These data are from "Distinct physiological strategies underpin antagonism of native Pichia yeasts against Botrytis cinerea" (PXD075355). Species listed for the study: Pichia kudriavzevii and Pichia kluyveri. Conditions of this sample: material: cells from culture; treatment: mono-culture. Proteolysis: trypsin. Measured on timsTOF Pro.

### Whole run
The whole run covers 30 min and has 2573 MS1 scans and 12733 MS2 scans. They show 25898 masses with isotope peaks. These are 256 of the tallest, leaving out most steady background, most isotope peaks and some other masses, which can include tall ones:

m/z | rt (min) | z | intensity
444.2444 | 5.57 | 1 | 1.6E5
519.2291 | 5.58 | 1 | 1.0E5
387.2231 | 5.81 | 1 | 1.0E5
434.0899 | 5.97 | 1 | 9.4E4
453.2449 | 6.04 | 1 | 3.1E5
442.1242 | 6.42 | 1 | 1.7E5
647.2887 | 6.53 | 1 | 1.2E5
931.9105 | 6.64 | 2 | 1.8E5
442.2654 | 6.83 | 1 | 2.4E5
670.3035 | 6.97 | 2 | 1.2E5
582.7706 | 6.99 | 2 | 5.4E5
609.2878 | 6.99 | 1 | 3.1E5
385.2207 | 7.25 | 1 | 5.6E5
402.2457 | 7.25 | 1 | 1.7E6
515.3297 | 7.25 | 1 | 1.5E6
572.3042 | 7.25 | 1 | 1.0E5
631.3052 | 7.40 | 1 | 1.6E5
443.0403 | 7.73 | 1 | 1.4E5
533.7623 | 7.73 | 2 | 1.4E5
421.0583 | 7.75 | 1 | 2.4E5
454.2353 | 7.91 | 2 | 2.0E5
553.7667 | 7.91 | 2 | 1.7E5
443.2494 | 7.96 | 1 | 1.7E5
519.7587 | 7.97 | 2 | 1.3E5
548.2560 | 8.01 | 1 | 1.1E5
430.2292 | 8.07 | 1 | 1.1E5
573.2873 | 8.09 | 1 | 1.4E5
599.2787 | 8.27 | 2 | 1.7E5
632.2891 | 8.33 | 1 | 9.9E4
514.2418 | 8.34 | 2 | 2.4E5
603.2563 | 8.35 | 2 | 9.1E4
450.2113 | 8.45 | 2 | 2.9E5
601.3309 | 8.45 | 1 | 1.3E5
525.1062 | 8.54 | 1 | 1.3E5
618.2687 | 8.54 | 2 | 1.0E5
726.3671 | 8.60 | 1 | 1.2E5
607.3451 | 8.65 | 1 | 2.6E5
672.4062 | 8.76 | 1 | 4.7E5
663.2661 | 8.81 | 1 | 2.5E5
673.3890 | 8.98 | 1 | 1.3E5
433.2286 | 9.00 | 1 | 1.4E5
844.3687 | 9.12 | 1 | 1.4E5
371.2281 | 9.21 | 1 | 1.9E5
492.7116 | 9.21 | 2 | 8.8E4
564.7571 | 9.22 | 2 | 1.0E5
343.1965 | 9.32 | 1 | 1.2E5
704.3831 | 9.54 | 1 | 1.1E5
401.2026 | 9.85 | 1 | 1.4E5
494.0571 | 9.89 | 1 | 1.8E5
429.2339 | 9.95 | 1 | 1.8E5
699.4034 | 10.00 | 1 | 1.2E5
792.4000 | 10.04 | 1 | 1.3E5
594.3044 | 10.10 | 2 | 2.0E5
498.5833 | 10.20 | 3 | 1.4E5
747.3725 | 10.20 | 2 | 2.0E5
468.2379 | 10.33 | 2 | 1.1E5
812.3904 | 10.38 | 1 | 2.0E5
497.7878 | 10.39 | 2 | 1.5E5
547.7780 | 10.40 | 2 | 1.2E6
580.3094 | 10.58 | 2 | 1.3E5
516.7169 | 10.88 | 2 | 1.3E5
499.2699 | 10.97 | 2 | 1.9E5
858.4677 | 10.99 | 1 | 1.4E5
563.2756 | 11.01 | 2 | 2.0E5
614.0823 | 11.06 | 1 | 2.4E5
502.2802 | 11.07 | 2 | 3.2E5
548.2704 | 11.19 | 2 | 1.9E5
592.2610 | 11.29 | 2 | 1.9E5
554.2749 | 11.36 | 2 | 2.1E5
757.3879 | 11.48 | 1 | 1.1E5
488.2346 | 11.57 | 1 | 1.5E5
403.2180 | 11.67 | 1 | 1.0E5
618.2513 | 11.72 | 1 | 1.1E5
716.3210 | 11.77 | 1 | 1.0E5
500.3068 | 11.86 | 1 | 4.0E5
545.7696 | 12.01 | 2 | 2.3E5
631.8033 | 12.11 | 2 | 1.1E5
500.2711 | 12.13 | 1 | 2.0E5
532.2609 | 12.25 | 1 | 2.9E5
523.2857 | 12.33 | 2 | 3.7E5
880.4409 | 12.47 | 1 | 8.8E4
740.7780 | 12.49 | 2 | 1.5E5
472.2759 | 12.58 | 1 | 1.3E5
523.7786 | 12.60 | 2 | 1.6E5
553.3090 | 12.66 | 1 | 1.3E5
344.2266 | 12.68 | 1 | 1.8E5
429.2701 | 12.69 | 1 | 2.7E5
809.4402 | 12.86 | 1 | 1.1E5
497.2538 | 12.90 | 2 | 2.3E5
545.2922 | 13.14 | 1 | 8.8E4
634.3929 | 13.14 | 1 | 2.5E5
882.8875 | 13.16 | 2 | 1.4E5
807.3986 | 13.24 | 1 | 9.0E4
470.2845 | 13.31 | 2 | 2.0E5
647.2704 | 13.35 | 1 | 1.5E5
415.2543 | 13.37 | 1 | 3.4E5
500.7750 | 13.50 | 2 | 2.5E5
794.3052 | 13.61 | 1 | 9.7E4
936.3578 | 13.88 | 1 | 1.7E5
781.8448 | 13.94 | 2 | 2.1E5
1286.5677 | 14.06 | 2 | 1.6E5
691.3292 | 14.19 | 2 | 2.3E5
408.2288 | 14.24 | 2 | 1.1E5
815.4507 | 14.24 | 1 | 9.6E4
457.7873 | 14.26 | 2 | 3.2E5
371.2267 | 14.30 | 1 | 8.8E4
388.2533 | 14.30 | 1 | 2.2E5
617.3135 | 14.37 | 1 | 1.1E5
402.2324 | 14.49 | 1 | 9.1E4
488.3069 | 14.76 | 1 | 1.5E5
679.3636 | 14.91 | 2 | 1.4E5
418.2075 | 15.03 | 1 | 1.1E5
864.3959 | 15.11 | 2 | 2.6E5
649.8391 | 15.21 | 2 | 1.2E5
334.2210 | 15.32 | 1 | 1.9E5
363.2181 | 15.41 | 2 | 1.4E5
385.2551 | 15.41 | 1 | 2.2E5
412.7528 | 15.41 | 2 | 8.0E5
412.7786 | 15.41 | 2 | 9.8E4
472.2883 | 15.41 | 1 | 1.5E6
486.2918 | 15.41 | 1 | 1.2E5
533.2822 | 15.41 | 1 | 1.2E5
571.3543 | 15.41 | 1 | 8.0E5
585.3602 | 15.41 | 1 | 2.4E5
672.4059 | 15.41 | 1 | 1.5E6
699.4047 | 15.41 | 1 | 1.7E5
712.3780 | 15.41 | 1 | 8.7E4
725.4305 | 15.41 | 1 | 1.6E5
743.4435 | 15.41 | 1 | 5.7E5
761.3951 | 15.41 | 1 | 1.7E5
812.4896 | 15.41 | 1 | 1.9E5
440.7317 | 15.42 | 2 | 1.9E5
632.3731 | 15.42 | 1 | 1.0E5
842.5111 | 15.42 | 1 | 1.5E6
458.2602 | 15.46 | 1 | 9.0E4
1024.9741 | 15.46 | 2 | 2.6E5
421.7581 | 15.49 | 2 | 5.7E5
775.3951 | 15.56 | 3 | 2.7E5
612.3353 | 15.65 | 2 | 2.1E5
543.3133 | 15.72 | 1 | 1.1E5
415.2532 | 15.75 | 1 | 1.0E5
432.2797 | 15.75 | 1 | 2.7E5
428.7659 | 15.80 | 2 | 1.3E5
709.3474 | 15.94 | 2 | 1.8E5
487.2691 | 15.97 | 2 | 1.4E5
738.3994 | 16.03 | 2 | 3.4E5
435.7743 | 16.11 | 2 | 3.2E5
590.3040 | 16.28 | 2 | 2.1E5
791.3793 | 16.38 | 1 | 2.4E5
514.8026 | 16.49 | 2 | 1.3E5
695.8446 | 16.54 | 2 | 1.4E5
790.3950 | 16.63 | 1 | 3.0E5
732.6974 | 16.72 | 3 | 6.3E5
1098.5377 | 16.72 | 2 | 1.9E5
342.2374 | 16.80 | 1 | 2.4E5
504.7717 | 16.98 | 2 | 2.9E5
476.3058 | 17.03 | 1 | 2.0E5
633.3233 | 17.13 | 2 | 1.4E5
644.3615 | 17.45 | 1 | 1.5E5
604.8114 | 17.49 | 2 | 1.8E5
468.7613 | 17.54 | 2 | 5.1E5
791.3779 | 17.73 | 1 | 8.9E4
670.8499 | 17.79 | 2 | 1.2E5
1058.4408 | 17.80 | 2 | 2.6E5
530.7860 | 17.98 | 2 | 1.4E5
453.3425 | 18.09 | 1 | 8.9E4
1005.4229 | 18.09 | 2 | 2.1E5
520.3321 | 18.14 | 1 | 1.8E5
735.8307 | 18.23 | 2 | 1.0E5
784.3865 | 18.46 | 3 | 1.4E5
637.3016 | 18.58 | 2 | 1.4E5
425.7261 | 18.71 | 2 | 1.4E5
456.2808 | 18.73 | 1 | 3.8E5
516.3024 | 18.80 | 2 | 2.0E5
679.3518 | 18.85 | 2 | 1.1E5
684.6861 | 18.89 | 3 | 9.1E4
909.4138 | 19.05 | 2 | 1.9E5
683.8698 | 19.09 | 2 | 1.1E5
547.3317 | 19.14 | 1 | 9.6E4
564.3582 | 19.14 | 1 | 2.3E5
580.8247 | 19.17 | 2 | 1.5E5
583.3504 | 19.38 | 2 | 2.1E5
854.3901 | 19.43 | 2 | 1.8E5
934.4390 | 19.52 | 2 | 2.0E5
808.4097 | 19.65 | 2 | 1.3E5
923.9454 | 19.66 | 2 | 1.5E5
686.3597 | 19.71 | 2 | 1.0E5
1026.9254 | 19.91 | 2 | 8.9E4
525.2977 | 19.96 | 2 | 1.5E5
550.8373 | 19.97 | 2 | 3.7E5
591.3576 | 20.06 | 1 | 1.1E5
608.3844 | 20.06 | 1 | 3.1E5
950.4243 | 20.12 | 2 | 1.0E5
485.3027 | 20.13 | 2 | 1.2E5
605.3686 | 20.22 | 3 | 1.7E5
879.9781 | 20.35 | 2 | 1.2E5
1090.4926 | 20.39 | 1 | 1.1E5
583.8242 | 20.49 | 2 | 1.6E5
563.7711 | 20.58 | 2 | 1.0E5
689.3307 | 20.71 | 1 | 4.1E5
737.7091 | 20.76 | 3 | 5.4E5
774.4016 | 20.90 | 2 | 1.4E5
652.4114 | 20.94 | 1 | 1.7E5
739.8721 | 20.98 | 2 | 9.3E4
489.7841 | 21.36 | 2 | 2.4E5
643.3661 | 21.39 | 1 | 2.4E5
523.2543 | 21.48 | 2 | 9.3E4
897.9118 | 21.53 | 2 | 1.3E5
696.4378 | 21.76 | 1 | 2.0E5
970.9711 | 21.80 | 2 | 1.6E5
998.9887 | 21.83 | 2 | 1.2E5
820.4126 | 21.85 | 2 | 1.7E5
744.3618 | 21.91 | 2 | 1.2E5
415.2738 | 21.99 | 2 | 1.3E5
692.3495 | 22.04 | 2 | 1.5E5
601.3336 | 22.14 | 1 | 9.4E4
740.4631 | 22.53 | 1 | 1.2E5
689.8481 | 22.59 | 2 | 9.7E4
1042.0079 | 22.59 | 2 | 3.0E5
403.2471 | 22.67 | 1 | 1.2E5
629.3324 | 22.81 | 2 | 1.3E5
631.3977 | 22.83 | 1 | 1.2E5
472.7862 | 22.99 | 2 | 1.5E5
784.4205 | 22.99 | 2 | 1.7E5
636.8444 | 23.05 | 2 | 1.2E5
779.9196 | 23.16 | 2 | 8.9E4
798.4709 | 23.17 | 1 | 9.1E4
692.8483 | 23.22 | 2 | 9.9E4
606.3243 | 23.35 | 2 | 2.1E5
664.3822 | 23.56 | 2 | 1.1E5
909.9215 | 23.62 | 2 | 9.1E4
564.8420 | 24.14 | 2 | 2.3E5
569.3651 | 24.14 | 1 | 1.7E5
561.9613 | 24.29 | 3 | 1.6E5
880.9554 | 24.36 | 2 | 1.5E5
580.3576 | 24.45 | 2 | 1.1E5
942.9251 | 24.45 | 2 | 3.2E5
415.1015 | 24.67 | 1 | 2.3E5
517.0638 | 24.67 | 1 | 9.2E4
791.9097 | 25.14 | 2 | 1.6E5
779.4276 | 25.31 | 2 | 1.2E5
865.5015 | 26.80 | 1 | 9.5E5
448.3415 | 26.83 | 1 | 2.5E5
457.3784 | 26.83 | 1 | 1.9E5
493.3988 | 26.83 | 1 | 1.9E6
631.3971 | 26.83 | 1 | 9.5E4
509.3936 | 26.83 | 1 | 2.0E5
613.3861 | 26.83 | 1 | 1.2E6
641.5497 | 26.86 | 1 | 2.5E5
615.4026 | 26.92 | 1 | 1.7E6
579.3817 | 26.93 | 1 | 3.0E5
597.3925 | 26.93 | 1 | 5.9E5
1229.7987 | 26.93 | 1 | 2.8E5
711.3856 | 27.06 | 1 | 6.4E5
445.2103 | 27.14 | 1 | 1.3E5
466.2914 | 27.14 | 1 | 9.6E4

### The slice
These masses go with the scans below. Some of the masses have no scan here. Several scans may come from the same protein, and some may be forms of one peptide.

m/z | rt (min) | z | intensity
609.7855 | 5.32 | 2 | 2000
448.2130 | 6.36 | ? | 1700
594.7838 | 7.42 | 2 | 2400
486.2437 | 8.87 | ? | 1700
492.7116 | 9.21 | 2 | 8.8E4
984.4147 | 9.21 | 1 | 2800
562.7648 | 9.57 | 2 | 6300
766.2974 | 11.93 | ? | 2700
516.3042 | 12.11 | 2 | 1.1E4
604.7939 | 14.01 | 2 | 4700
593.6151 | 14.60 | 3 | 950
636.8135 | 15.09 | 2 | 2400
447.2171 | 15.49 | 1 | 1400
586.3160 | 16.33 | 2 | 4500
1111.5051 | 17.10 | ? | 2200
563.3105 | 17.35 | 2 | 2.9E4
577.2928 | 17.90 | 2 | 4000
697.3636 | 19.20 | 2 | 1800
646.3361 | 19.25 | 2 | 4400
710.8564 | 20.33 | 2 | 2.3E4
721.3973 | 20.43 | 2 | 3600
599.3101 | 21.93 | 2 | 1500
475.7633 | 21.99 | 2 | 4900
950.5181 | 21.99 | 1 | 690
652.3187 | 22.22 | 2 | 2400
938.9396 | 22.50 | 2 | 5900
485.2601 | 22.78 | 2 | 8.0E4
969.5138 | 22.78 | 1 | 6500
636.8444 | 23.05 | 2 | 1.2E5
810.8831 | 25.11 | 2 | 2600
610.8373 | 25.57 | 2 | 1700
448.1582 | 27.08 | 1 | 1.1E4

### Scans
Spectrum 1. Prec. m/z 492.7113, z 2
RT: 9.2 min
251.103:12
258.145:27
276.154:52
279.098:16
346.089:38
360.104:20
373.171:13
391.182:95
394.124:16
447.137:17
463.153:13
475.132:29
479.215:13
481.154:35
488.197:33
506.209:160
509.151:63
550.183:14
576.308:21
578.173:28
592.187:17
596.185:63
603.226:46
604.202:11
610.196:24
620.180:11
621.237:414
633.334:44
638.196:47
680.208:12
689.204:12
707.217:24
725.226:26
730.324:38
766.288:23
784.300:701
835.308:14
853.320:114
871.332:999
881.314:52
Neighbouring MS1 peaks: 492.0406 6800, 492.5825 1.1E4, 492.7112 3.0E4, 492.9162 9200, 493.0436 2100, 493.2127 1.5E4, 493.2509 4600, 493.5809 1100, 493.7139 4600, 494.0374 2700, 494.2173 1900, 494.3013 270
Peak labels: 251.103 -> int(SY); 258.145 -> y2-H2O; 276.154 -> y2; 279.098 -> int(YD); 346.089 -> int(DDD); 360.104 -> int(DDE); 373.171 -> y3-H2O; 391.182 -> y3; 394.124 -> int(YDD); 475.132 -> int(DDDE); 479.215 -> b4; 481.154 -> int(SYDD); 488.197 -> y4-H2O; 506.209 -> y4; 509.151 -> int(YDDD); 603.226 -> y5-H2O; 621.237 -> y5; 766.288 -> y6-H2O; 784.300 -> y6; 853.320 -> y7-H2O; 871.332 -> y7
Best hit: LSYDDDEK [99%]
From: Lysophospholipase (C5L36_0E02900, A0A099P3G1)

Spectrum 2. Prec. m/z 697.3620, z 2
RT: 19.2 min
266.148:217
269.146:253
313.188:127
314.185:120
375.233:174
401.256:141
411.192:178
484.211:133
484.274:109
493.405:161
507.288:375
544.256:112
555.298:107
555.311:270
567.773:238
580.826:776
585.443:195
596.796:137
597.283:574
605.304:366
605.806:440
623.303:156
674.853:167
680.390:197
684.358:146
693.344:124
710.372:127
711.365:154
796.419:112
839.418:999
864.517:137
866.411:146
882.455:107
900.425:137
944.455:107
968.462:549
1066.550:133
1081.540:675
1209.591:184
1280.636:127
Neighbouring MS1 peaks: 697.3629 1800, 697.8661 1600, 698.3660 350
Peak labels: 313.188 -> b3; 555.311 -> b5; 596.796 -> y10-NH3^2; 597.283 -> y5; 605.304 -> y10^2; 605.806 -> y10^2 iso1; 684.358 -> b6; 693.344 -> y6-NH3; 710.372 -> y6; 839.418 -> y7; 968.462 -> y8; 1066.550 -> b10-H2O; 1081.540 -> y9; 1209.591 -> y10; 1280.636 -> y11
Best hit: IAQLEEIEASYK [99%]
From: BZIP domain-containing protein (DAPK24_015260, A0AAV5R2U6)

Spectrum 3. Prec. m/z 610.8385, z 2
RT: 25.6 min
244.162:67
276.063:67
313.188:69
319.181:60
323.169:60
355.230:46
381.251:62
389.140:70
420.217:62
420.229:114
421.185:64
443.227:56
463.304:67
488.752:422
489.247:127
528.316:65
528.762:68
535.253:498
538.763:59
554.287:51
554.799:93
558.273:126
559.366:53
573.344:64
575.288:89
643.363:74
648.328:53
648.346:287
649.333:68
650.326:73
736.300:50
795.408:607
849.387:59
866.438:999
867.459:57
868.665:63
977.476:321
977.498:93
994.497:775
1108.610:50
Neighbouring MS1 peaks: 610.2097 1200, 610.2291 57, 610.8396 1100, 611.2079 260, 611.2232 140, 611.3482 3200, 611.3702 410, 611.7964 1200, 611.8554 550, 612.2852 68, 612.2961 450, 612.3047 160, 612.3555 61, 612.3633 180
Peak labels: 276.063 -> int(DC[Carbamidomethyl]); 313.188 -> int(LQA); 355.230 -> b3; 420.229 -> y3; 488.752 -> y8-H2O^2; 489.247 -> y8-NH3^2; 535.253 -> y4; 554.287 -> y9^2; 573.344 -> b5; 648.346 -> y5; 795.408 -> y6; 866.438 -> y7; 977.476 -> y8-NH3; 994.497 -> y8
Best hit: LLQAFLDC[Carbamidomethyl]LK [99%]
From: Uncharacterized protein (DAPK24_030610, A0AAV5R4P1)

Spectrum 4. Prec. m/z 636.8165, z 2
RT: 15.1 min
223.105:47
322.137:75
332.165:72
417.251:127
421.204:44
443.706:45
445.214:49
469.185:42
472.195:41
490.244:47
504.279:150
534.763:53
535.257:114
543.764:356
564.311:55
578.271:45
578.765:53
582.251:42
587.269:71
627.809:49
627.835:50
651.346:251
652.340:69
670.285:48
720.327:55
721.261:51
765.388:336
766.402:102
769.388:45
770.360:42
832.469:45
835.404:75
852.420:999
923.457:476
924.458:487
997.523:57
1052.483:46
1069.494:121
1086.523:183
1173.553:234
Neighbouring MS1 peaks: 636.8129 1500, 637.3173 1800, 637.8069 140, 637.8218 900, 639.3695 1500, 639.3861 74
Peak labels: 322.137 -> int(SYA); 421.204 -> b4; 504.279 -> y5; 534.763 -> y10-H2O^2; 543.764 -> y10^2; 578.271 -> y11-H2O^2; 578.765 -> y11-NH3^2; 627.809 -> precursor-H2O^2; 651.346 -> y6; 765.388 -> y7; 852.420 -> y8; 923.457 -> y9; 924.458 -> y9 iso1; 1069.494 -> b10; 1086.523 -> y10; 1173.553 -> y11
Best hit: VSYASNFSNVGK [99%]
From: Abp1 protein (DAPK24_032110, A0AAV5R538)

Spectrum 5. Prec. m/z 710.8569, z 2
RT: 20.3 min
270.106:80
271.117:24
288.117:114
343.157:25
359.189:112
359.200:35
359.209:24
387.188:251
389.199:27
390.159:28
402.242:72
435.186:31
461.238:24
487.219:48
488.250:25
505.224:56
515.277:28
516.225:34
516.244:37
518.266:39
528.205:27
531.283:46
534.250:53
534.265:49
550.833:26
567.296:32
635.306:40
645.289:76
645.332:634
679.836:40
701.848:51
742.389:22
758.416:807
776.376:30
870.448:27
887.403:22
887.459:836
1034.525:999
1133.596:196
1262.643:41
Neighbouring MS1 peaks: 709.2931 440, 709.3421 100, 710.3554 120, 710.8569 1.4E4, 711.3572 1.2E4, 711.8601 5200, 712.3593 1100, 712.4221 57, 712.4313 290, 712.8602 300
Peak labels: 270.106 -> b3-H2O; 288.117 -> b3; 359.189 -> a4; 387.188 -> b4; 402.242 -> y3; 516.244 -> b5-H2O; 531.283 -> y4; 534.250 -> b5; 567.296 -> y9^2; 645.289 -> b6-H2O; 645.332 -> y5; 701.848 -> precursor-H2O^2; 758.416 -> y6; 776.376 -> b7; 870.448 -> y7-NH3; 887.459 -> y7; 1034.525 -> y8; 1133.596 -> y9; 1262.643 -> y10
Best hit: GTEVFELNENLR [99%]
From: Purine nucleoside permease (BOH78_0094, A0A099P6B4)

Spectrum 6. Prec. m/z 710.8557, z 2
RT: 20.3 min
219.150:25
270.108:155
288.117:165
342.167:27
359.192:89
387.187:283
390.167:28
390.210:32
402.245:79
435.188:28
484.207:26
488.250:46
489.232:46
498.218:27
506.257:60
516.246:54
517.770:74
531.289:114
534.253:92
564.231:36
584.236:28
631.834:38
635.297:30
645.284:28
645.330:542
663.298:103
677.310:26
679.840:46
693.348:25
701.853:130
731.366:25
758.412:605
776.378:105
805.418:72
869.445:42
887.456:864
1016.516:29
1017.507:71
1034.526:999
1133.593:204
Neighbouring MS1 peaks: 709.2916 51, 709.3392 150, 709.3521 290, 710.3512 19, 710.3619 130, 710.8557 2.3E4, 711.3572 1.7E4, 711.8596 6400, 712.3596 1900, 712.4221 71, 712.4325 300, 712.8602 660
The same precursor as scan 5 and at about the same time. The peaks in common include that scan's b7, y3, y4, y5, y6, y7, y8 and y9.
Peak labels: 270.108 -> b3-H2O; 288.117 -> b3; 359.192 -> a4; 387.187 -> b4; 402.245 -> y3; 506.257 -> a5; 516.246 -> b5-H2O; 517.770 -> y8^2; 531.289 -> y4; 534.253 -> b5; 645.284 -> b6-H2O; 645.330 -> y5; 663.298 -> b6; 701.853 -> precursor-H2O^2; 758.412 -> y6; 776.378 -> b7; 869.445 -> y7-H2O; 887.456 -> y7; 1016.516 -> y8-H2O; 1017.507 -> y8-NH3; 1034.526 -> y8; 1133.593 -> y9
Best hit: GTEVFELNENLR [99%]
From: Purine nucleoside permease (BOH78_0094, A0A099P6B4)

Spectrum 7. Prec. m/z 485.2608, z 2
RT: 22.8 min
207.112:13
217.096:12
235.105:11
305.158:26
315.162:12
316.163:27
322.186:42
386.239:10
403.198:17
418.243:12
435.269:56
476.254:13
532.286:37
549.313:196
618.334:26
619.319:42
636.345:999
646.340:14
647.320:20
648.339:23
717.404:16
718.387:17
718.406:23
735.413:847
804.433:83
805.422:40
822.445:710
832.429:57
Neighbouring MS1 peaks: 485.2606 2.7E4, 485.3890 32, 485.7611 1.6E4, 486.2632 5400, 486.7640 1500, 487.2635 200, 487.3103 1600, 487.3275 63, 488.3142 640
Peak labels: 207.112 -> a2; 217.096 -> b2-H2O; 235.105 -> b2; 305.158 -> y2-NH3; 316.163 -> b3-H2O; 322.186 -> y2; 403.198 -> b4-H2O; 418.243 -> y3-NH3; 435.269 -> y3; 476.254 -> precursor-H2O^2; 532.286 -> y4-NH3; 549.313 -> y4; 618.334 -> y5-H2O; 619.319 -> y5-NH3; 636.345 -> y5; 648.339 -> b6; 717.404 -> y6-H2O; 718.387 -> y6-NH3; 735.413 -> y6; 804.433 -> y7-H2O; 805.422 -> y7-NH3; 822.445 -> y7
Best hit: FSVSNIFR [99%]
From: Uncharacterized protein (DAPK24_056170, A0AAV5RC26)

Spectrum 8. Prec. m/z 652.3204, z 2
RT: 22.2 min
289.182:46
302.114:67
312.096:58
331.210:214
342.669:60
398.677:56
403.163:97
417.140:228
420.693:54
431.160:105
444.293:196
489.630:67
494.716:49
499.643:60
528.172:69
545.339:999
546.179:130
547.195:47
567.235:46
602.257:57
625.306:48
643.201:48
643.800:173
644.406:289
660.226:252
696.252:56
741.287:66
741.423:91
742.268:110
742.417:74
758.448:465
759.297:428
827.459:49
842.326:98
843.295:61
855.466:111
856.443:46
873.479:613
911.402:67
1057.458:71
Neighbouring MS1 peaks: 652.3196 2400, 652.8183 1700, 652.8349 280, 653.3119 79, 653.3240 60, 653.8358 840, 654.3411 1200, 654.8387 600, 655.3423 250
Peak labels: 302.114 -> int(DW); 331.210 -> y3; 403.163 -> a3; 417.140 -> int(DWD); 431.160 -> b3; 444.293 -> y4; 528.172 -> b4-H2O; 545.339 -> y5; 546.179 -> b4; 643.201 -> b5-NH3; 643.800 -> precursor-NH3^2; 644.406 -> y6; 660.226 -> b5; 741.287 -> b6-H2O; 741.423 -> y7-NH3; 742.268 -> b6-NH3; 758.448 -> y7; 759.297 -> b6; 842.326 -> b7-H2O; 855.466 -> y8-H2O; 856.443 -> y8-NH3; 873.479 -> y8
Best hit: [Acetyl]-SDWDNVTIVGR [99%]
From: Multiprotein-bridging factor 1 (DAPK24_004790, A0AAV5QXJ6)

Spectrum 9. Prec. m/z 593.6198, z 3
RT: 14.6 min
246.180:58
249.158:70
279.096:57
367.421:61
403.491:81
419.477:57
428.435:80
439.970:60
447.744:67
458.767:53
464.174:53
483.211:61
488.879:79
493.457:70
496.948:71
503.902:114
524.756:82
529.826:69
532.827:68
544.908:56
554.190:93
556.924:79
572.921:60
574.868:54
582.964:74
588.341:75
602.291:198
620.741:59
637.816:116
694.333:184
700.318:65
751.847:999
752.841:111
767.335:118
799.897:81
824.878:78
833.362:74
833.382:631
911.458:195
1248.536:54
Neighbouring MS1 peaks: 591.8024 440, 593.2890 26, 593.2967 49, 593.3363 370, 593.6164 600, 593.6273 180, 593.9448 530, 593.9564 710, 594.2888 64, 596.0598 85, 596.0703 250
Peak labels: 246.180 -> y2; 249.158 -> a2; 279.096 -> int(YD); 464.174 -> int(YDNA); 588.341 -> y6; 694.333 -> y13^2; 751.847 -> y14^2; 767.335 -> b14^2; 833.382 -> y15^2; 911.458 -> y9
Best hit: IYDNAQYAHDVAGDVK [90%]
From: Uncharacterized protein (DAPK24_027340, A0AAV5R6A3)

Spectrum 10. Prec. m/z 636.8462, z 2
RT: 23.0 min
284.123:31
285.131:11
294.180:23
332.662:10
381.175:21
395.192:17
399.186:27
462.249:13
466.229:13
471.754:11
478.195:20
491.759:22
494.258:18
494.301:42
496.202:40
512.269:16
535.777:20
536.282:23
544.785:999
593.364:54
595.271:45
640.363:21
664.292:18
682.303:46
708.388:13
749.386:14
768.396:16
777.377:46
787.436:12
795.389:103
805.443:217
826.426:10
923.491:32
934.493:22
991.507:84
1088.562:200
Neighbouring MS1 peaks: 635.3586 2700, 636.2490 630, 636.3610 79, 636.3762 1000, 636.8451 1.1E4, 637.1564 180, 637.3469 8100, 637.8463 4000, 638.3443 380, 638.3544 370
Peak labels: 284.123 -> int(PGE); 294.180 -> y2; 381.175 -> int(PGEP); 399.186 -> int(PDVS); 494.301 -> y4; 496.202 -> int(PGEPD); 512.269 -> int(PDVSL); 535.777 -> y10-H2O^2; 536.282 -> y10-H2O^2 iso1; 544.785 -> y10^2; 593.364 -> y5; 595.271 -> int(PGEPDV); 640.363 -> int(PDVSLK); 708.388 -> y6; 787.436 -> y7-H2O; 805.443 -> y7; 934.493 -> y8; 991.507 -> y9; 1088.562 -> y10
Best hit: AIPGEPDVSLKF [99%]
From: Uncharacterized protein (DAPK24_056170, A0AAV5RC26)

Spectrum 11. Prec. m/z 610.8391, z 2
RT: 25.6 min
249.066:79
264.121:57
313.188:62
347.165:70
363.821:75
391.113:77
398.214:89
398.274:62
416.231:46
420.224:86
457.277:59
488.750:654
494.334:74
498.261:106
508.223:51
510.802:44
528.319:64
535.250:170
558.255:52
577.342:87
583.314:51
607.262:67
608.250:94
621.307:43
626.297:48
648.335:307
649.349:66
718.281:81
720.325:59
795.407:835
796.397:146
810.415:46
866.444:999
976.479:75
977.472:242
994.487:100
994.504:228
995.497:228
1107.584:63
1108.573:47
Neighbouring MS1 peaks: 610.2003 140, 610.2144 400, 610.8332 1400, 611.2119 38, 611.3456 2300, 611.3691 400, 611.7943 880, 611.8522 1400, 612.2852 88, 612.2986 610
Same precursor as scan 3 and at about the same time. The peaks in common include that scan's y3, y4, y5, y6, y7 and y8.
Peak labels: 313.188 -> int(LQA); 398.214 -> y6^2; 420.224 -> y3; 488.750 -> y8-H2O^2; 535.250 -> y4; 648.335 -> y5; 795.407 -> y6; 866.444 -> y7; 976.479 -> y8-H2O; 977.472 -> y8-NH3; 994.504 -> y8; 1107.584 -> y9
Best hit: LLQAFLDC[Carbamidomethyl]LK [99%]
From: Uncharacterized protein (DAPK24_030610, A0AAV5R4P1)

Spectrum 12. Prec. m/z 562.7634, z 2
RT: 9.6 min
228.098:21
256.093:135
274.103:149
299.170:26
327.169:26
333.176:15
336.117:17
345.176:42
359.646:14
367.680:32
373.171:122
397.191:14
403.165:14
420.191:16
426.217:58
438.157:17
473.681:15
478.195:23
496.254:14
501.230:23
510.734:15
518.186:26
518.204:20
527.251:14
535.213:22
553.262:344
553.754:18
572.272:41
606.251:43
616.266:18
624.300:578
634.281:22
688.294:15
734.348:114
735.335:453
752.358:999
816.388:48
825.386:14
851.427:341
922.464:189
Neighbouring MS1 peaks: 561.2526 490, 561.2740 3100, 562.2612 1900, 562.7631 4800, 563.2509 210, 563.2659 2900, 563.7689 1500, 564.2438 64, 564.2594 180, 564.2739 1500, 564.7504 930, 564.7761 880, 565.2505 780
Peak labels: 256.093 -> b3-H2O; 274.103 -> b3; 299.170 -> int(AVQ); 333.176 -> y3; 336.117 -> int(GYD); 345.176 -> a4; 367.680 -> y7-H2O^2; 373.171 -> b4; 420.191 -> int(QAGY); 426.217 -> y8^2; 501.230 -> b5; 553.262 -> y5; 553.754 -> precursor-H2O^2; 572.272 -> b6; 624.300 -> y6; 734.348 -> y7-H2O; 735.335 -> y7-NH3; 752.358 -> y7; 851.427 -> y8; 922.464 -> y9
Best hit: DSAVQAGYDAK [99%]
From: Uncharacterized protein (DAPK24_027340, A0AAV5R6A3)

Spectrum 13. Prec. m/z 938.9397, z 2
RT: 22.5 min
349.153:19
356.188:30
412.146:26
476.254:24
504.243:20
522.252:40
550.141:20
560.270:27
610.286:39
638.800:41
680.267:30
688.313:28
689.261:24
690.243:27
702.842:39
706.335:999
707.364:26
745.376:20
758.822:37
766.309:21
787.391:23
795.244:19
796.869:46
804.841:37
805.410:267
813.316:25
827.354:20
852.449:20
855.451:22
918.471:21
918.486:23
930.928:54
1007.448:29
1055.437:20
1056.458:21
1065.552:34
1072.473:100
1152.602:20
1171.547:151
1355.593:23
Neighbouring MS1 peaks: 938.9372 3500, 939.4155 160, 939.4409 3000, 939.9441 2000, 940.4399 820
Peak labels: 349.153 -> int(SFN); 504.243 -> y5-H2O; 522.252 -> y5; 688.313 -> y7-H2O; 706.335 -> y7; 787.391 -> y8-H2O; 805.410 -> y8; 918.486 -> y9; 1055.437 -> b9-NH3; 1065.552 -> y10; 1072.473 -> b9; 1152.602 -> y11; 1171.547 -> b10
Best hit: FSFNDNSFIVPSSSSNK [90%]
From: Axl2 protein (DAPK24_055740, A0AAV5RBM0)

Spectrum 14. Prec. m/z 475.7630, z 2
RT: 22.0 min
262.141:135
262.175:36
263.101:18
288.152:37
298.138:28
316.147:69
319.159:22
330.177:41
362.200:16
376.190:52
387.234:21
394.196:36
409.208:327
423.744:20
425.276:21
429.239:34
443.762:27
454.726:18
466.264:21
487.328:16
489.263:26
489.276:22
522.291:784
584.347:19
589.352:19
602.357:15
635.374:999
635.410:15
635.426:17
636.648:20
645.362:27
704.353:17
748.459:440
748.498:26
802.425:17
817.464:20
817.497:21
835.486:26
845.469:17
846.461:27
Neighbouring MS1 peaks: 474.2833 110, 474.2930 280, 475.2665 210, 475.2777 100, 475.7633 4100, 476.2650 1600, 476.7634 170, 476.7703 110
Peak labels: 262.141 -> y2; 263.101 -> int(FD); 288.152 -> a3; 298.138 -> b3-H2O; 316.147 -> b3; 409.208 -> y3; 429.239 -> b4; 487.328 -> int(LIIF); 522.291 -> y4; 635.374 -> y5; 748.459 -> y6; 817.497 -> y7-H2O; 835.486 -> y7
Best hit: DSLIIFDK [99%]
From: Ribosomal 60S subunit protein L13B (DAPK24_048280, A0AAV5RA39)

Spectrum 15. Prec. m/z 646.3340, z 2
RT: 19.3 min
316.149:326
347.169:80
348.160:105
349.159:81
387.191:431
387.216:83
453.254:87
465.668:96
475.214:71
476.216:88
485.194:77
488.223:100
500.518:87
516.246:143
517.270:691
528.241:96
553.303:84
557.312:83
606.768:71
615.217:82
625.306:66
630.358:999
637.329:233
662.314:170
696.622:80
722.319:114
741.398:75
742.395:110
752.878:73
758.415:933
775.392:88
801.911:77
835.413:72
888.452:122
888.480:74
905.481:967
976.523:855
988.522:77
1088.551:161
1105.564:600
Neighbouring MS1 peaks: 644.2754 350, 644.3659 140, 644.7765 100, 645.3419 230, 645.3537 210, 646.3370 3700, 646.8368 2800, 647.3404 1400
Peak labels: 316.149 -> b3; 347.169 -> int(AFQ); 387.191 -> b4; 453.254 -> y7^2; 476.216 -> int(EAFQ); 516.246 -> b5-H2O; 517.270 -> y4; 630.358 -> y5; 637.329 -> precursor-H2O^2; 662.314 -> b6; 741.398 -> y6-NH3; 758.415 -> y6; 775.392 -> b7; 888.452 -> y7-NH3; 905.481 -> y7; 976.523 -> y8; 988.522 -> b9; 1088.551 -> y9-NH3; 1105.564 -> y9
Best hit: SVEAFQINVER [99%]
From: Ribosomal 60S subunit protein L13B (DAPK24_048280, A0AAV5RA39)

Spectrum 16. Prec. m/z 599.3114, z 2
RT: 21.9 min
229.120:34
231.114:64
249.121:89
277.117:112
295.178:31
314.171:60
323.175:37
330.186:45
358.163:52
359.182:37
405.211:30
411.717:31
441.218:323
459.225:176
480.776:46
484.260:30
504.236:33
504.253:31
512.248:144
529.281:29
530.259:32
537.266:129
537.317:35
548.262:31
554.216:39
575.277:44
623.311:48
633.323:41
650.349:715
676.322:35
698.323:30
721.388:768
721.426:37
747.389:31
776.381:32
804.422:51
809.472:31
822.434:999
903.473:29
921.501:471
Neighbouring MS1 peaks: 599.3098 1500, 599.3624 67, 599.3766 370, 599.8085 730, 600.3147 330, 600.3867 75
Peak labels: 229.120 -> int(LD); 249.121 -> a2; 277.117 -> b2; 405.211 -> y3-NH3; 411.717 -> y7^2; 459.225 -> b4-H2O; 530.259 -> b5-H2O; 537.266 -> y4; 633.323 -> y5-NH3; 650.349 -> y5; 721.388 -> y6; 776.381 -> b7; 804.422 -> y7-H2O; 822.434 -> y7; 921.501 -> y8
Best hit: EFVTALDQFK [99%]
From: Monothiol glutaredoxin (DAPK24_051320, A0AAV5RAF8)

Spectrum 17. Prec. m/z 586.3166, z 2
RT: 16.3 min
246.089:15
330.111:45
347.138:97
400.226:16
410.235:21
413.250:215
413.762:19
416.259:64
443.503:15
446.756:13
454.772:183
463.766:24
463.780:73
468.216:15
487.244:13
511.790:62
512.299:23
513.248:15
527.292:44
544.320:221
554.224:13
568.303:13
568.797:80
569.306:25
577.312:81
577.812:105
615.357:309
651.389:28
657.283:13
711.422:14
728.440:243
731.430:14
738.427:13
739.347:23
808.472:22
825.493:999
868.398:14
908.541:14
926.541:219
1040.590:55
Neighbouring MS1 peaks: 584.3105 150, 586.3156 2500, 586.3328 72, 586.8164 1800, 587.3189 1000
Peak labels: 246.089 -> b2; 330.111 -> b3-NH3; 347.138 -> b3; 413.250 -> y7^2; 416.259 -> y3; 454.772 -> y8-H2O^2; 511.790 -> y9-H2O^2; 527.292 -> y4-NH3; 544.320 -> y4; 577.312 -> precursor-H2O^2; 577.812 -> precursor-H2O^2 iso1; 615.357 -> y5; 728.440 -> y6; 739.347 -> b7-NH3; 808.472 -> y7-NH3; 825.493 -> y7; 926.541 -> y8; 1040.590 -> y9
Best hit: MNTPLAQQIR [99%]
From: Eisosome protein 1 (DAPK24_009620, A0AAV5QZG0)

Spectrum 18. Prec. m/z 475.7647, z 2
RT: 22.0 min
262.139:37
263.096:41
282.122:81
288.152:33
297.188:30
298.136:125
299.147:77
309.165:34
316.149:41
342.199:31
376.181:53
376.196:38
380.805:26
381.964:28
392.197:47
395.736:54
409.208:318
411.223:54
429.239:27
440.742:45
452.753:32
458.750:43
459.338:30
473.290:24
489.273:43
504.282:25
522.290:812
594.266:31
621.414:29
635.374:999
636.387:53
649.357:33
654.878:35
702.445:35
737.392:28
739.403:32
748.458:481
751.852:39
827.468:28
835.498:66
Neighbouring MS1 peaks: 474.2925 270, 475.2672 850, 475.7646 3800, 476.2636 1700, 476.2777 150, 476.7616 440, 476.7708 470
Same precursor as scan 14 and at about the same time. Recurring here: scan 14's b3, y2, y3, y4, y5, y6 and y7.
Peak labels: 262.139 -> y2; 288.152 -> a3; 298.136 -> b3-H2O; 316.149 -> b3; 409.208 -> y3; 411.223 -> b4-H2O; 489.273 -> int(IIFD); 504.282 -> y4-H2O; 522.290 -> y4; 635.374 -> y5; 748.458 -> y6; 835.498 -> y7
Best hit: DSLIIFDK [99%]
From: Ribosomal 60S subunit protein L13B (DAPK24_048280, A0AAV5RA39)

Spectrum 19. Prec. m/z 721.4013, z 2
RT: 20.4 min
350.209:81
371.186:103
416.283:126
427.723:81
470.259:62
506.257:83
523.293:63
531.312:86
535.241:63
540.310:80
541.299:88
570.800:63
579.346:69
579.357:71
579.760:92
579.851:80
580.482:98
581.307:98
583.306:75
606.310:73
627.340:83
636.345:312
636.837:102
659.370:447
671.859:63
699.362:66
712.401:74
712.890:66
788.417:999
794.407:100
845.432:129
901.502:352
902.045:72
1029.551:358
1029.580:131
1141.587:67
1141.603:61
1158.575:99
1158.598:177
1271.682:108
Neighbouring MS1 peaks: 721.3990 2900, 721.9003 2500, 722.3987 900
Peak labels: 416.283 -> y4; 523.293 -> b5-H2O; 531.312 -> y5; 541.299 -> b5; 570.800 -> y10-H2O^2; 627.340 -> y11-H2O^2; 636.345 -> y11^2; 659.370 -> y6; 671.859 -> y12^2; 712.401 -> precursor-H2O^2; 712.890 -> precursor-NH3^2; 788.417 -> y7; 901.502 -> y8; 1029.551 -> y9; 1141.587 -> y10-NH3; 1158.598 -> y10; 1271.682 -> y11
Best hit: VALEQLEQDGVIK [99%]
From: 40S ribosomal protein S25 (DAPK24_021450, A0AAV5R2S0)

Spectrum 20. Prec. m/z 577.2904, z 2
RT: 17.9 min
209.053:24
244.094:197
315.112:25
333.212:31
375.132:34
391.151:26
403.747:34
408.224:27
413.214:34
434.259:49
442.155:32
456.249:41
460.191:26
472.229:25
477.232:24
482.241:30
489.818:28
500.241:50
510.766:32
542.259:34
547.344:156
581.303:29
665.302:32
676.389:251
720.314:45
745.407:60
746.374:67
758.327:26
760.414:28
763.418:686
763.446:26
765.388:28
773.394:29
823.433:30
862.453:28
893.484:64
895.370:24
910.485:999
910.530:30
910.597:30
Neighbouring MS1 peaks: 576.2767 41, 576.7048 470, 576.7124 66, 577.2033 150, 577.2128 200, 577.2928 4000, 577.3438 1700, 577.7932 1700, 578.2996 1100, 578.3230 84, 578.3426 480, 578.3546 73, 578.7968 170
Peak labels: 244.094 -> b2; 333.212 -> y3; 434.259 -> y4; 477.232 -> int(FSEL); 510.766 -> y9-H2O^2; 547.344 -> y5; 676.389 -> y6; 720.314 -> b6; 745.407 -> y7-H2O; 763.418 -> y7; 910.485 -> y8
Best hit: DQFSELTSVK [99%]
From: Monothiol glutaredoxin (DAPK24_051320, A0AAV5RAF8)

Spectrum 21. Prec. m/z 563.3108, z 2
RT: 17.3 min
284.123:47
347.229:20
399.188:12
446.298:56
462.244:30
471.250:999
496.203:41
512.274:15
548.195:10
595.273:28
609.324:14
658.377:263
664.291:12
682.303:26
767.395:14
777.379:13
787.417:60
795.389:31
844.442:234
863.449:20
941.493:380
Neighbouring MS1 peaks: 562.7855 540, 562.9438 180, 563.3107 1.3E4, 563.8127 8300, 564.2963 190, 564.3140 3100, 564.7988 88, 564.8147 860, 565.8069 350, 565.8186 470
Compared with scan 10, the neutral mass is about 147.07 Da lighter. Shifted by that mass: scan 10's y4 to 347.229 (y3 here), y5 to 446.298 (y4 here), y7 to 658.377 (y6 here), y8 to 787.417 (y7 here), y9 to 844.442 (y8 here).
Peak labels: 284.123 -> int(PGE); 347.229 -> y3; 399.188 -> int(PDVS); 446.298 -> y4; 462.244 -> y9-H2O^2; 471.250 -> y9^2; 496.203 -> int(PGEPD); 512.274 -> int(PDVSL); 595.273 -> int(PGEPDV); 658.377 -> y6; 787.417 -> y7; 844.442 -> y8; 941.493 -> y9
Best hit: AIPGEPDVSLK [99%]
From: Uncharacterized protein (DAPK24_056170, A0AAV5RC26)

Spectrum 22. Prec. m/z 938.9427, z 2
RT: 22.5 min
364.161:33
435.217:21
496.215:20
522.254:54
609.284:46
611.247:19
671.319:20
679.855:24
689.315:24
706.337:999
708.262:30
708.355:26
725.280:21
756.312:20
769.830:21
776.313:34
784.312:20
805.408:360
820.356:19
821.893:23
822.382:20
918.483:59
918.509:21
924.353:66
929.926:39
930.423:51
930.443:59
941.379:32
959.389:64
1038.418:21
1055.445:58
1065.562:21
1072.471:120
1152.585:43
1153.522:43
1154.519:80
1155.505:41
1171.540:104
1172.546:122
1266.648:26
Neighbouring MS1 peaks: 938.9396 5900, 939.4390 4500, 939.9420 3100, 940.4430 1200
The same precursor as scan 13 and at about the same time. Recurring here: that scan's b9, b10, y5, y7, y8, y9, y10 and y11.
Peak labels: 364.161 -> b3-H2O; 435.217 -> y4; 496.215 -> b4; 522.254 -> y5; 609.284 -> y6; 611.247 -> b5; 689.315 -> y7-NH3; 706.337 -> y7; 708.262 -> b6-NH3; 725.280 -> b6; 805.408 -> y8; 821.893 -> y15^2; 918.483 -> y9; 929.926 -> precursor-H2O^2; 930.423 -> precursor-NH3^2; 941.379 -> b8-H2O; 959.389 -> b8; 1055.445 -> b9-NH3; 1065.562 -> y10; 1072.471 -> b9; 1152.585 -> y11; 1153.522 -> b10-H2O; 1154.519 -> b10-NH3; 1171.540 -> b10; 1172.546 -> b10 iso1; 1266.648 -> y12
Best hit: FSFNDNSFIVPSSSSNK [99%]
From: Axl2 protein (DAPK24_055740, A0AAV5RBM0)

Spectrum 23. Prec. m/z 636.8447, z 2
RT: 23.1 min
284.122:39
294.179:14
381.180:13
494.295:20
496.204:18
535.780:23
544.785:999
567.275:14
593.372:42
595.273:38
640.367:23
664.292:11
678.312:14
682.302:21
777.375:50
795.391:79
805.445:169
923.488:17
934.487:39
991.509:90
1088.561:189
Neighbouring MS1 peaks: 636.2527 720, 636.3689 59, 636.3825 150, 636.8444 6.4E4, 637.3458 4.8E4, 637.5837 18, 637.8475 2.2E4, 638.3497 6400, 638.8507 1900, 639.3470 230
Same precursor as scan 10 and at about the same time. Shared peaks include scan 10's y2, y4, y7, y8, y9, y10 and y10^2.
Peak labels: 284.122 -> int(PGE); 294.179 -> y2; 494.295 -> y4; 496.204 -> int(PGEPD); 535.780 -> y10-H2O^2; 544.785 -> y10^2; 595.273 -> int(PGEPDV); 640.367 -> int(PDVSLK); 805.445 -> y7; 934.487 -> y8; 991.509 -> y9; 1088.561 -> y10
Best hit: AIPGEPDVSLKF [99%]
From: Uncharacterized protein (DAPK24_056170, A0AAV5RC26)

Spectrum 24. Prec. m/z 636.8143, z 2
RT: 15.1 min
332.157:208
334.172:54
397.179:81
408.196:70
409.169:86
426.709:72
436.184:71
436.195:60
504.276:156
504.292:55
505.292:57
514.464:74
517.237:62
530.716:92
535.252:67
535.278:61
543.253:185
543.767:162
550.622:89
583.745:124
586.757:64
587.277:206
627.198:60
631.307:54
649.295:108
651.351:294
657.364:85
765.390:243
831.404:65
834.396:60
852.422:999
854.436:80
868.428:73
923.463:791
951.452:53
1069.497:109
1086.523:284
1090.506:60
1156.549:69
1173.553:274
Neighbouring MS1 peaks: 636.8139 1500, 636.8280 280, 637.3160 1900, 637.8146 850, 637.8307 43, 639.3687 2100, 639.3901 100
Same precursor as scan 4 and at about the same time. Recurring here: that scan's y5, y6, y7, y8, y9, y10, y10^2 and y11.
Peak labels: 332.157 -> b3-H2O; 409.169 -> int(SYAS); 426.709 -> y8^2; 436.184 -> int(YASN); 504.276 -> y5; 535.252 -> y10-NH3^2; 543.767 -> y10^2; 587.277 -> y11^2; 651.351 -> y6; 765.390 -> y7; 834.396 -> y8-H2O; 852.422 -> y8; 923.463 -> y9; 1069.497 -> b10; 1086.523 -> y10; 1156.549 -> y11-NH3; 1173.553 -> y11
Best hit: VSYASNFSNVGK [99%]
From: Abp1 protein (DAPK24_032110, A0AAV5R538)

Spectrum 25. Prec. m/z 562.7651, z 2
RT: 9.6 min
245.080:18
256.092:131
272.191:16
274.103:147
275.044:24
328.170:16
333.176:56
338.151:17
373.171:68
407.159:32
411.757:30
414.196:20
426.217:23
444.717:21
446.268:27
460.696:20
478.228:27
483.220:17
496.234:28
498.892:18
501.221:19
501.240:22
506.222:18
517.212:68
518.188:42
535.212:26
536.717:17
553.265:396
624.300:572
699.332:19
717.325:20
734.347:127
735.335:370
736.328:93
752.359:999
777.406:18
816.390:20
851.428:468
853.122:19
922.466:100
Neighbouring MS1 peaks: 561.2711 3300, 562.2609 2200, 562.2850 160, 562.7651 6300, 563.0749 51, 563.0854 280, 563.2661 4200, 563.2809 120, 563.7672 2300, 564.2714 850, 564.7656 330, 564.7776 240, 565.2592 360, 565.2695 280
Same precursor as scan 12 and at about the same time. Shared peaks include scan 12's b4, y3, y5, y6, y7, y8, y8^2 and y9.
Peak labels: 256.092 -> b3-H2O; 274.103 -> b3; 333.176 -> y3; 373.171 -> b4; 407.159 -> int(AGYD); 426.217 -> y8^2; 478.228 -> y4-H2O; 483.220 -> b5-H2O; 496.234 -> y4; 553.265 -> y5; 624.300 -> y6; 734.347 -> y7-H2O; 735.335 -> y7-NH3; 752.359 -> y7; 851.428 -> y8; 922.466 -> y9
Best hit: DSAVQAGYDAK [99%]
From: Uncharacterized protein (DAPK24_027340, A0AAV5R6A3)

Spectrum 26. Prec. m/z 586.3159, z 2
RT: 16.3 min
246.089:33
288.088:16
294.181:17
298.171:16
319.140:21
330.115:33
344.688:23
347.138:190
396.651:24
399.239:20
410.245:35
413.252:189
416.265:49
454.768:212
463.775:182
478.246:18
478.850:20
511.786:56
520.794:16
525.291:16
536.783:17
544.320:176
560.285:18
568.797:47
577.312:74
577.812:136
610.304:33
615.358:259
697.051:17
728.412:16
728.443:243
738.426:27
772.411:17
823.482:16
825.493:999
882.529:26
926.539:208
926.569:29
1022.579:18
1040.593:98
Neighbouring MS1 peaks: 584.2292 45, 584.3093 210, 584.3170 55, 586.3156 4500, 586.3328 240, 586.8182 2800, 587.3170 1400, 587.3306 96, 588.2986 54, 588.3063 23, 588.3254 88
Same precursor as scan 17 and at about the same time. Shared peaks include that scan's y3, y4, y5, y6, y7, y7^2, y8 and y9.
Peak labels: 246.089 -> b2; 319.140 -> a3; 330.115 -> b3-NH3; 347.138 -> b3; 399.239 -> y3-NH3; 413.252 -> y7^2; 416.265 -> y3; 454.768 -> y8-H2O^2; 463.775 -> y8^2; 511.786 -> y9-H2O^2; 520.794 -> y9^2; 544.320 -> y4; 577.312 -> precursor-H2O^2; 577.812 -> precursor-NH3^2; 610.304 -> b6-H2O; 615.358 -> y5; 728.443 -> y6; 825.493 -> y7; 926.539 -> y8; 1022.579 -> y9-H2O; 1040.593 -> y9
Best hit: MNTPLAQQIR [99%]
From: Eisosome protein 1 (DAPK24_009620, A0AAV5QZG0)

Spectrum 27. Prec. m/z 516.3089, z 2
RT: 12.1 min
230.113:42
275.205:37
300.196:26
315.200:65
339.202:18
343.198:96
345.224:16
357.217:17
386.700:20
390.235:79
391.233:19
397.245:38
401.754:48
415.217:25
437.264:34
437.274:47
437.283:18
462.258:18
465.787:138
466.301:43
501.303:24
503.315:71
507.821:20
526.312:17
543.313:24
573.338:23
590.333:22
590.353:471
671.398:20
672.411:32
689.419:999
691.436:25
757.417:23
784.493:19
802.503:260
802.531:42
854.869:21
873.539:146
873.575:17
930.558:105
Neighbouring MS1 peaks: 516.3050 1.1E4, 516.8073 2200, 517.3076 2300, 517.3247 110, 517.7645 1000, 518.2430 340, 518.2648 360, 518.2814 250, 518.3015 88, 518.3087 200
Peak labels: 230.113 -> b3; 275.205 -> y2; 315.200 -> a4; 343.198 -> b4; 390.235 -> y3; 401.754 -> y7^2; 415.217 -> int(VSID); 437.274 -> y8^2; 465.787 -> y9^2; 503.315 -> y4; 590.353 -> y5; 671.398 -> y6-H2O; 689.419 -> y6; 757.417 -> b8; 784.493 -> y7-H2O; 802.503 -> y7; 873.539 -> y8; 930.558 -> y9
Best hit: TGAIVSIDKK [99%]
From: Multiprotein-bridging factor 1 (DAPK24_004790, A0AAV5QXJ6)

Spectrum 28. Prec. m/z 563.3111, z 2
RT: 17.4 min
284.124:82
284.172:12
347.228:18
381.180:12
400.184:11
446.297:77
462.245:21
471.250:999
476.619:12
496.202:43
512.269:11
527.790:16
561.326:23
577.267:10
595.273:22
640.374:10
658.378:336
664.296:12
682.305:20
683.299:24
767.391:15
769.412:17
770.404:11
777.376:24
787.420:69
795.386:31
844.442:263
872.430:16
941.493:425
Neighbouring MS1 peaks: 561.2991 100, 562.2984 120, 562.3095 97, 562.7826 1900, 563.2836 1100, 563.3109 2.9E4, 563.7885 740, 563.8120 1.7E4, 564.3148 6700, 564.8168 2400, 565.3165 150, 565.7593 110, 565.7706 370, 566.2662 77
The same precursor as scan 21 and at about the same time. The peaks in common include scan 21's y3, y4, y6, y7, y8, y9 and y9^2.
Peak labels: 284.124 -> int(PGE); 347.228 -> y3; 446.297 -> y4; 462.245 -> y9-H2O^2; 471.250 -> y9^2; 496.202 -> int(PGEPD); 512.269 -> int(PDVSL); 527.790 -> y10^2; 561.326 -> y5; 595.273 -> int(PGEPDV); 658.378 -> y6; 769.412 -> y7-H2O; 787.420 -> y7; 844.442 -> y8; 941.493 -> y9
Best hit: AIPGEPDVSLK [99%]
From: Uncharacterized protein (DAPK24_056170, A0AAV5RC26)

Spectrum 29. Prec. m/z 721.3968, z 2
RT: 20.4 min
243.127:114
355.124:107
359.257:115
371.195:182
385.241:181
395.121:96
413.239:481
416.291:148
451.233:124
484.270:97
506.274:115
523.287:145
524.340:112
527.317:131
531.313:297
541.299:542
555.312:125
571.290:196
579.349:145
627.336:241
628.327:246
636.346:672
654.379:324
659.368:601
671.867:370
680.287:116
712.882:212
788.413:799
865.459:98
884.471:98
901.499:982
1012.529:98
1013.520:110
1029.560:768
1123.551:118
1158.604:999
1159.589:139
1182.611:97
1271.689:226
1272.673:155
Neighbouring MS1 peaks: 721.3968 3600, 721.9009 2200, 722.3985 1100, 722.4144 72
Same precursor as scan 19 and at about the same time. The peaks in common include scan 19's y6, y7, y8, y9, y10, y11, y11^2 and y12^2.
Peak labels: 371.195 -> int(LEQ); 413.239 -> b4; 416.291 -> y4; 506.274 -> y9-H2O^2; 523.287 -> b5-H2O; 531.313 -> y5; 541.299 -> b5; 571.290 -> y10-NH3^2; 627.336 -> y11-H2O^2; 636.346 -> y11^2; 654.379 -> b6; 659.368 -> y6; 671.867 -> y12^2; 712.882 -> precursor-NH3^2; 788.413 -> y7; 884.471 -> y8-NH3; 901.499 -> y8; 1012.529 -> y9-NH3; 1029.560 -> y9; 1158.604 -> y10; 1182.611 -> b11; 1271.689 -> y11
Best hit: VALEQLEQDGVIK [99%]
From: 40S ribosomal protein S25 (DAPK24_021450, A0AAV5R2S0)

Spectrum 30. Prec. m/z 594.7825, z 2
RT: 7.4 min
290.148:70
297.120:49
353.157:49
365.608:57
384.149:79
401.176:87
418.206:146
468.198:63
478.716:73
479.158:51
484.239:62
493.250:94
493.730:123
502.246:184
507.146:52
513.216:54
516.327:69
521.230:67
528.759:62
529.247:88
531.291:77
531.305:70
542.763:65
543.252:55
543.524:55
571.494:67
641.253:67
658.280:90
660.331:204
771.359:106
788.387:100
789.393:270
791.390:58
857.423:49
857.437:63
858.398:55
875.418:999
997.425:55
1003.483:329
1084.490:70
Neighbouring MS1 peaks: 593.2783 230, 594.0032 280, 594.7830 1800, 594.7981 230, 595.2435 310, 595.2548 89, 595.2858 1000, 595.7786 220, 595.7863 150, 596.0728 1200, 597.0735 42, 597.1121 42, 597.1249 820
Peak labels: 290.148 -> y2; 297.120 -> b3-NH3; 384.149 -> b4-NH3; 401.176 -> b4; 418.206 -> y3; 493.730 -> y8-NH3^2; 502.246 -> y8^2; 528.759 -> y9-H2O^2; 529.247 -> b5; 531.291 -> y4; 641.253 -> b6-NH3; 658.280 -> b6; 660.331 -> y5; 771.359 -> b7; 788.387 -> y6; 857.423 -> y7-H2O; 858.398 -> y7-NH3; 875.418 -> y7; 997.425 -> b9-NH3; 1003.483 -> y8
Best hit: NAQSQEIQDR [99%]
From: Uncharacterized protein (DAPK24_027340, A0AAV5R6A3)

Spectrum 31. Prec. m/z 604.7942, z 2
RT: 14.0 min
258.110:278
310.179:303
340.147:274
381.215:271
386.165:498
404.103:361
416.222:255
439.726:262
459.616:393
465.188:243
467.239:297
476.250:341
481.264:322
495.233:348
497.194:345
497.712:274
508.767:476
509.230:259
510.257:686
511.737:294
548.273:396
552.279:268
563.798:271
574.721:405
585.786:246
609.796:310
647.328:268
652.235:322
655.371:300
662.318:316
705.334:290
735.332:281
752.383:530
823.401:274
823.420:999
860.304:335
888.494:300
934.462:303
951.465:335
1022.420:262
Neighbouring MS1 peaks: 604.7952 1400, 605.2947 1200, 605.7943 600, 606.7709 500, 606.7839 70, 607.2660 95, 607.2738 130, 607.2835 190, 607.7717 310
Peak labels: 258.110 -> b3; 310.179 -> y2; 381.215 -> y3; 386.165 -> b4; 467.239 -> y8-H2O^2; 476.250 -> y8^2; 510.257 -> y4; 752.383 -> y6; 823.420 -> y7; 934.462 -> y8-NH3; 951.465 -> y8
Best hit: ADAQAEIEAYK [99%]
From: V-type proton ATPase subunit G (DAPK24_033430, A0AAV5R7G1)

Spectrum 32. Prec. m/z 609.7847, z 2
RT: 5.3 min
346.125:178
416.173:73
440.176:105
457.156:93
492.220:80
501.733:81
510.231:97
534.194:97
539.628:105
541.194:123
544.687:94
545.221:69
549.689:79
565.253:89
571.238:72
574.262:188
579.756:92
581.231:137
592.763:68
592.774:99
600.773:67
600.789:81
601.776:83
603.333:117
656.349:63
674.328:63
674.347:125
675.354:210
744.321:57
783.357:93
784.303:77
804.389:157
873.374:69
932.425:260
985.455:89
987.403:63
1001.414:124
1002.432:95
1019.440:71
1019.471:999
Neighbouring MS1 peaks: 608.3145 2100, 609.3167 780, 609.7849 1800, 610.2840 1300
Peak labels: 346.125 -> int(SEE); 416.173 -> b4; 510.231 -> y9^2; 545.221 -> b5; 565.253 -> y10-H2O^2; 574.262 -> y10^2; 600.773 -> precursor-H2O^2; 656.349 -> y6-H2O; 674.347 -> y6; 744.321 -> b7; 873.374 -> b8; 932.425 -> y8; 1001.414 -> b9; 1002.432 -> y9-NH3; 1019.471 -> y9
Best hit: AQSEEAQEQAK [99%]
From: Uncharacterized protein (DAPK24_027340, A0AAV5R6A3)

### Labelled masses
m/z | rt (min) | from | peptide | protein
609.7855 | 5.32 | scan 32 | AQSEEAQEQAK | Uncharacterized protein (A0AAV5R6A3)
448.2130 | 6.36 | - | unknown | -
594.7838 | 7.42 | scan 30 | NAQSQEIQDR | Uncharacterized protein (A0AAV5R6A3)
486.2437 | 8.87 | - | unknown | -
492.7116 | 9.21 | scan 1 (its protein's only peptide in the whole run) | LSYDDDEK | Lysophospholipase (A0A099P3G1) (rests on one peptide)
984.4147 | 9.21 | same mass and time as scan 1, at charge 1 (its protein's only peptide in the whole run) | LSYDDDEK | Lysophospholipase (A0A099P3G1) (rests on one peptide)
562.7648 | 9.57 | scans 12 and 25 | DSAVQAGYDAK | Uncharacterized protein (A0AAV5R6A3)
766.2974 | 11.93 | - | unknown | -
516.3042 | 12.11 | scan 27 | TGAIVSIDKK | Multiprotein-bridging factor 1 (A0AAV5QXJ6)
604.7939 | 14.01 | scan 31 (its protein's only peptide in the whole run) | ADAQAEIEAYK | V-type proton ATPase subunit G (A0AAV5R7G1) (rests on one peptide)
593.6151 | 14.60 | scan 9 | IYDNAQYAHDVAGDVK | Uncharacterized protein (A0AAV5R6A3)
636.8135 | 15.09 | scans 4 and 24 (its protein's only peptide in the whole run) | VSYASNFSNVGK | Abp1 protein (A0AAV5R538) (rests on one peptide)
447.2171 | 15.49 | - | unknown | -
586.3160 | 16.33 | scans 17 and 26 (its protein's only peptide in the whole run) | MNTPLAQQIR | Eisosome protein 1 (A0AAV5QZG0) (rests on one peptide)
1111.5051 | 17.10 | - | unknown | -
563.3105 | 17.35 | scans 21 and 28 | AIPGEPDVSLK | Uncharacterized protein (A0AAV5RC26)
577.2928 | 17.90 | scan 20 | DQFSELTSVK | Monothiol glutaredoxin (A0AAV5RAF8)
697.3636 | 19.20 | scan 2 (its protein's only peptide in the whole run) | IAQLEEIEASYK | BZIP domain-containing protein (A0AAV5R2U6) (rests on one peptide)
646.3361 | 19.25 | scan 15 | SVEAFQINVER | Ribosomal 60S subunit protein L13B (A0AAV5RA39)
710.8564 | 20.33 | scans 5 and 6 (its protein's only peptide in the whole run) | GTEVFELNENLR | Purine nucleoside permease (A0A099P6B4) (rests on one peptide)
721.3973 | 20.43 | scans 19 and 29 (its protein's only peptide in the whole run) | VALEQLEQDGVIK | 40S ribosomal protein S25 (A0AAV5R2S0) (rests on one peptide)
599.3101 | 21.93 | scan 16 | EFVTALDQFK | Monothiol glutaredoxin (A0AAV5RAF8)
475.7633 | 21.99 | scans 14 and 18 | DSLIIFDK | Ribosomal 60S subunit protein L13B (A0AAV5RA39)
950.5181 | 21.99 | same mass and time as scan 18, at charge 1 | DSLIIFDK | Ribosomal 60S subunit protein L13B (A0AAV5RA39)
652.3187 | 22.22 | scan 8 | [Acetyl]-SDWDNVTIVGR | Multiprotein-bridging factor 1 (A0AAV5QXJ6)
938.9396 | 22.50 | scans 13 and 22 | FSFNDNSFIVPSSSSNK | Axl2 protein (A0AAV5RBM0)
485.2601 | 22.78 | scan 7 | FSVSNIFR | Uncharacterized protein (A0AAV5RC26)
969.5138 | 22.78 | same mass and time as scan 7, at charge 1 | FSVSNIFR | Uncharacterized protein (A0AAV5RC26)
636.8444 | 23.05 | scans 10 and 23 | AIPGEPDVSLKF | Uncharacterized protein (A0AAV5RC26)
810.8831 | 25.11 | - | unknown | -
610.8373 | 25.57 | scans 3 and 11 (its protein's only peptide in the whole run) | LLQAFLDC[Carbamidomethyl]LK | Uncharacterized protein (A0AAV5R4P1) (rests on one peptide)
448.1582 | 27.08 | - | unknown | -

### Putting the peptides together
- Scans 7, 10, 21, 23 and 28: 3 peptides of Uncharacterized protein (DAPK24_056170, A0AAV5RC26). These scans cover residues 25-32 and 186-197 of its 306 residues.
- Scans 8 and 27: 2 peptides of Multiprotein-bridging factor 1 (DAPK24_004790, A0AAV5QXJ6). These scans cover residues 2-12 and 38-47 of its 149 residues.
- Scans 9, 12, 25, 30 and 32: 4 peptides of Uncharacterized protein (DAPK24_027340, A0AAV5R6A3). These scans cover residues 215-224, 361-371, 443-458 and 598-608 of its 633 residues.
- Scans 14, 15 and 18: 2 peptides of Ribosomal 60S subunit protein L13B (DAPK24_048280, A0AAV5RA39). These scans cover residues 105-115 and 121-128 of its 198 residues.
- Scans 16 and 20: 2 peptides of Monothiol glutaredoxin (DAPK24_051320, A0AAV5RAF8). These scans cover residues 10-19 and 98-107 of its 250 residues.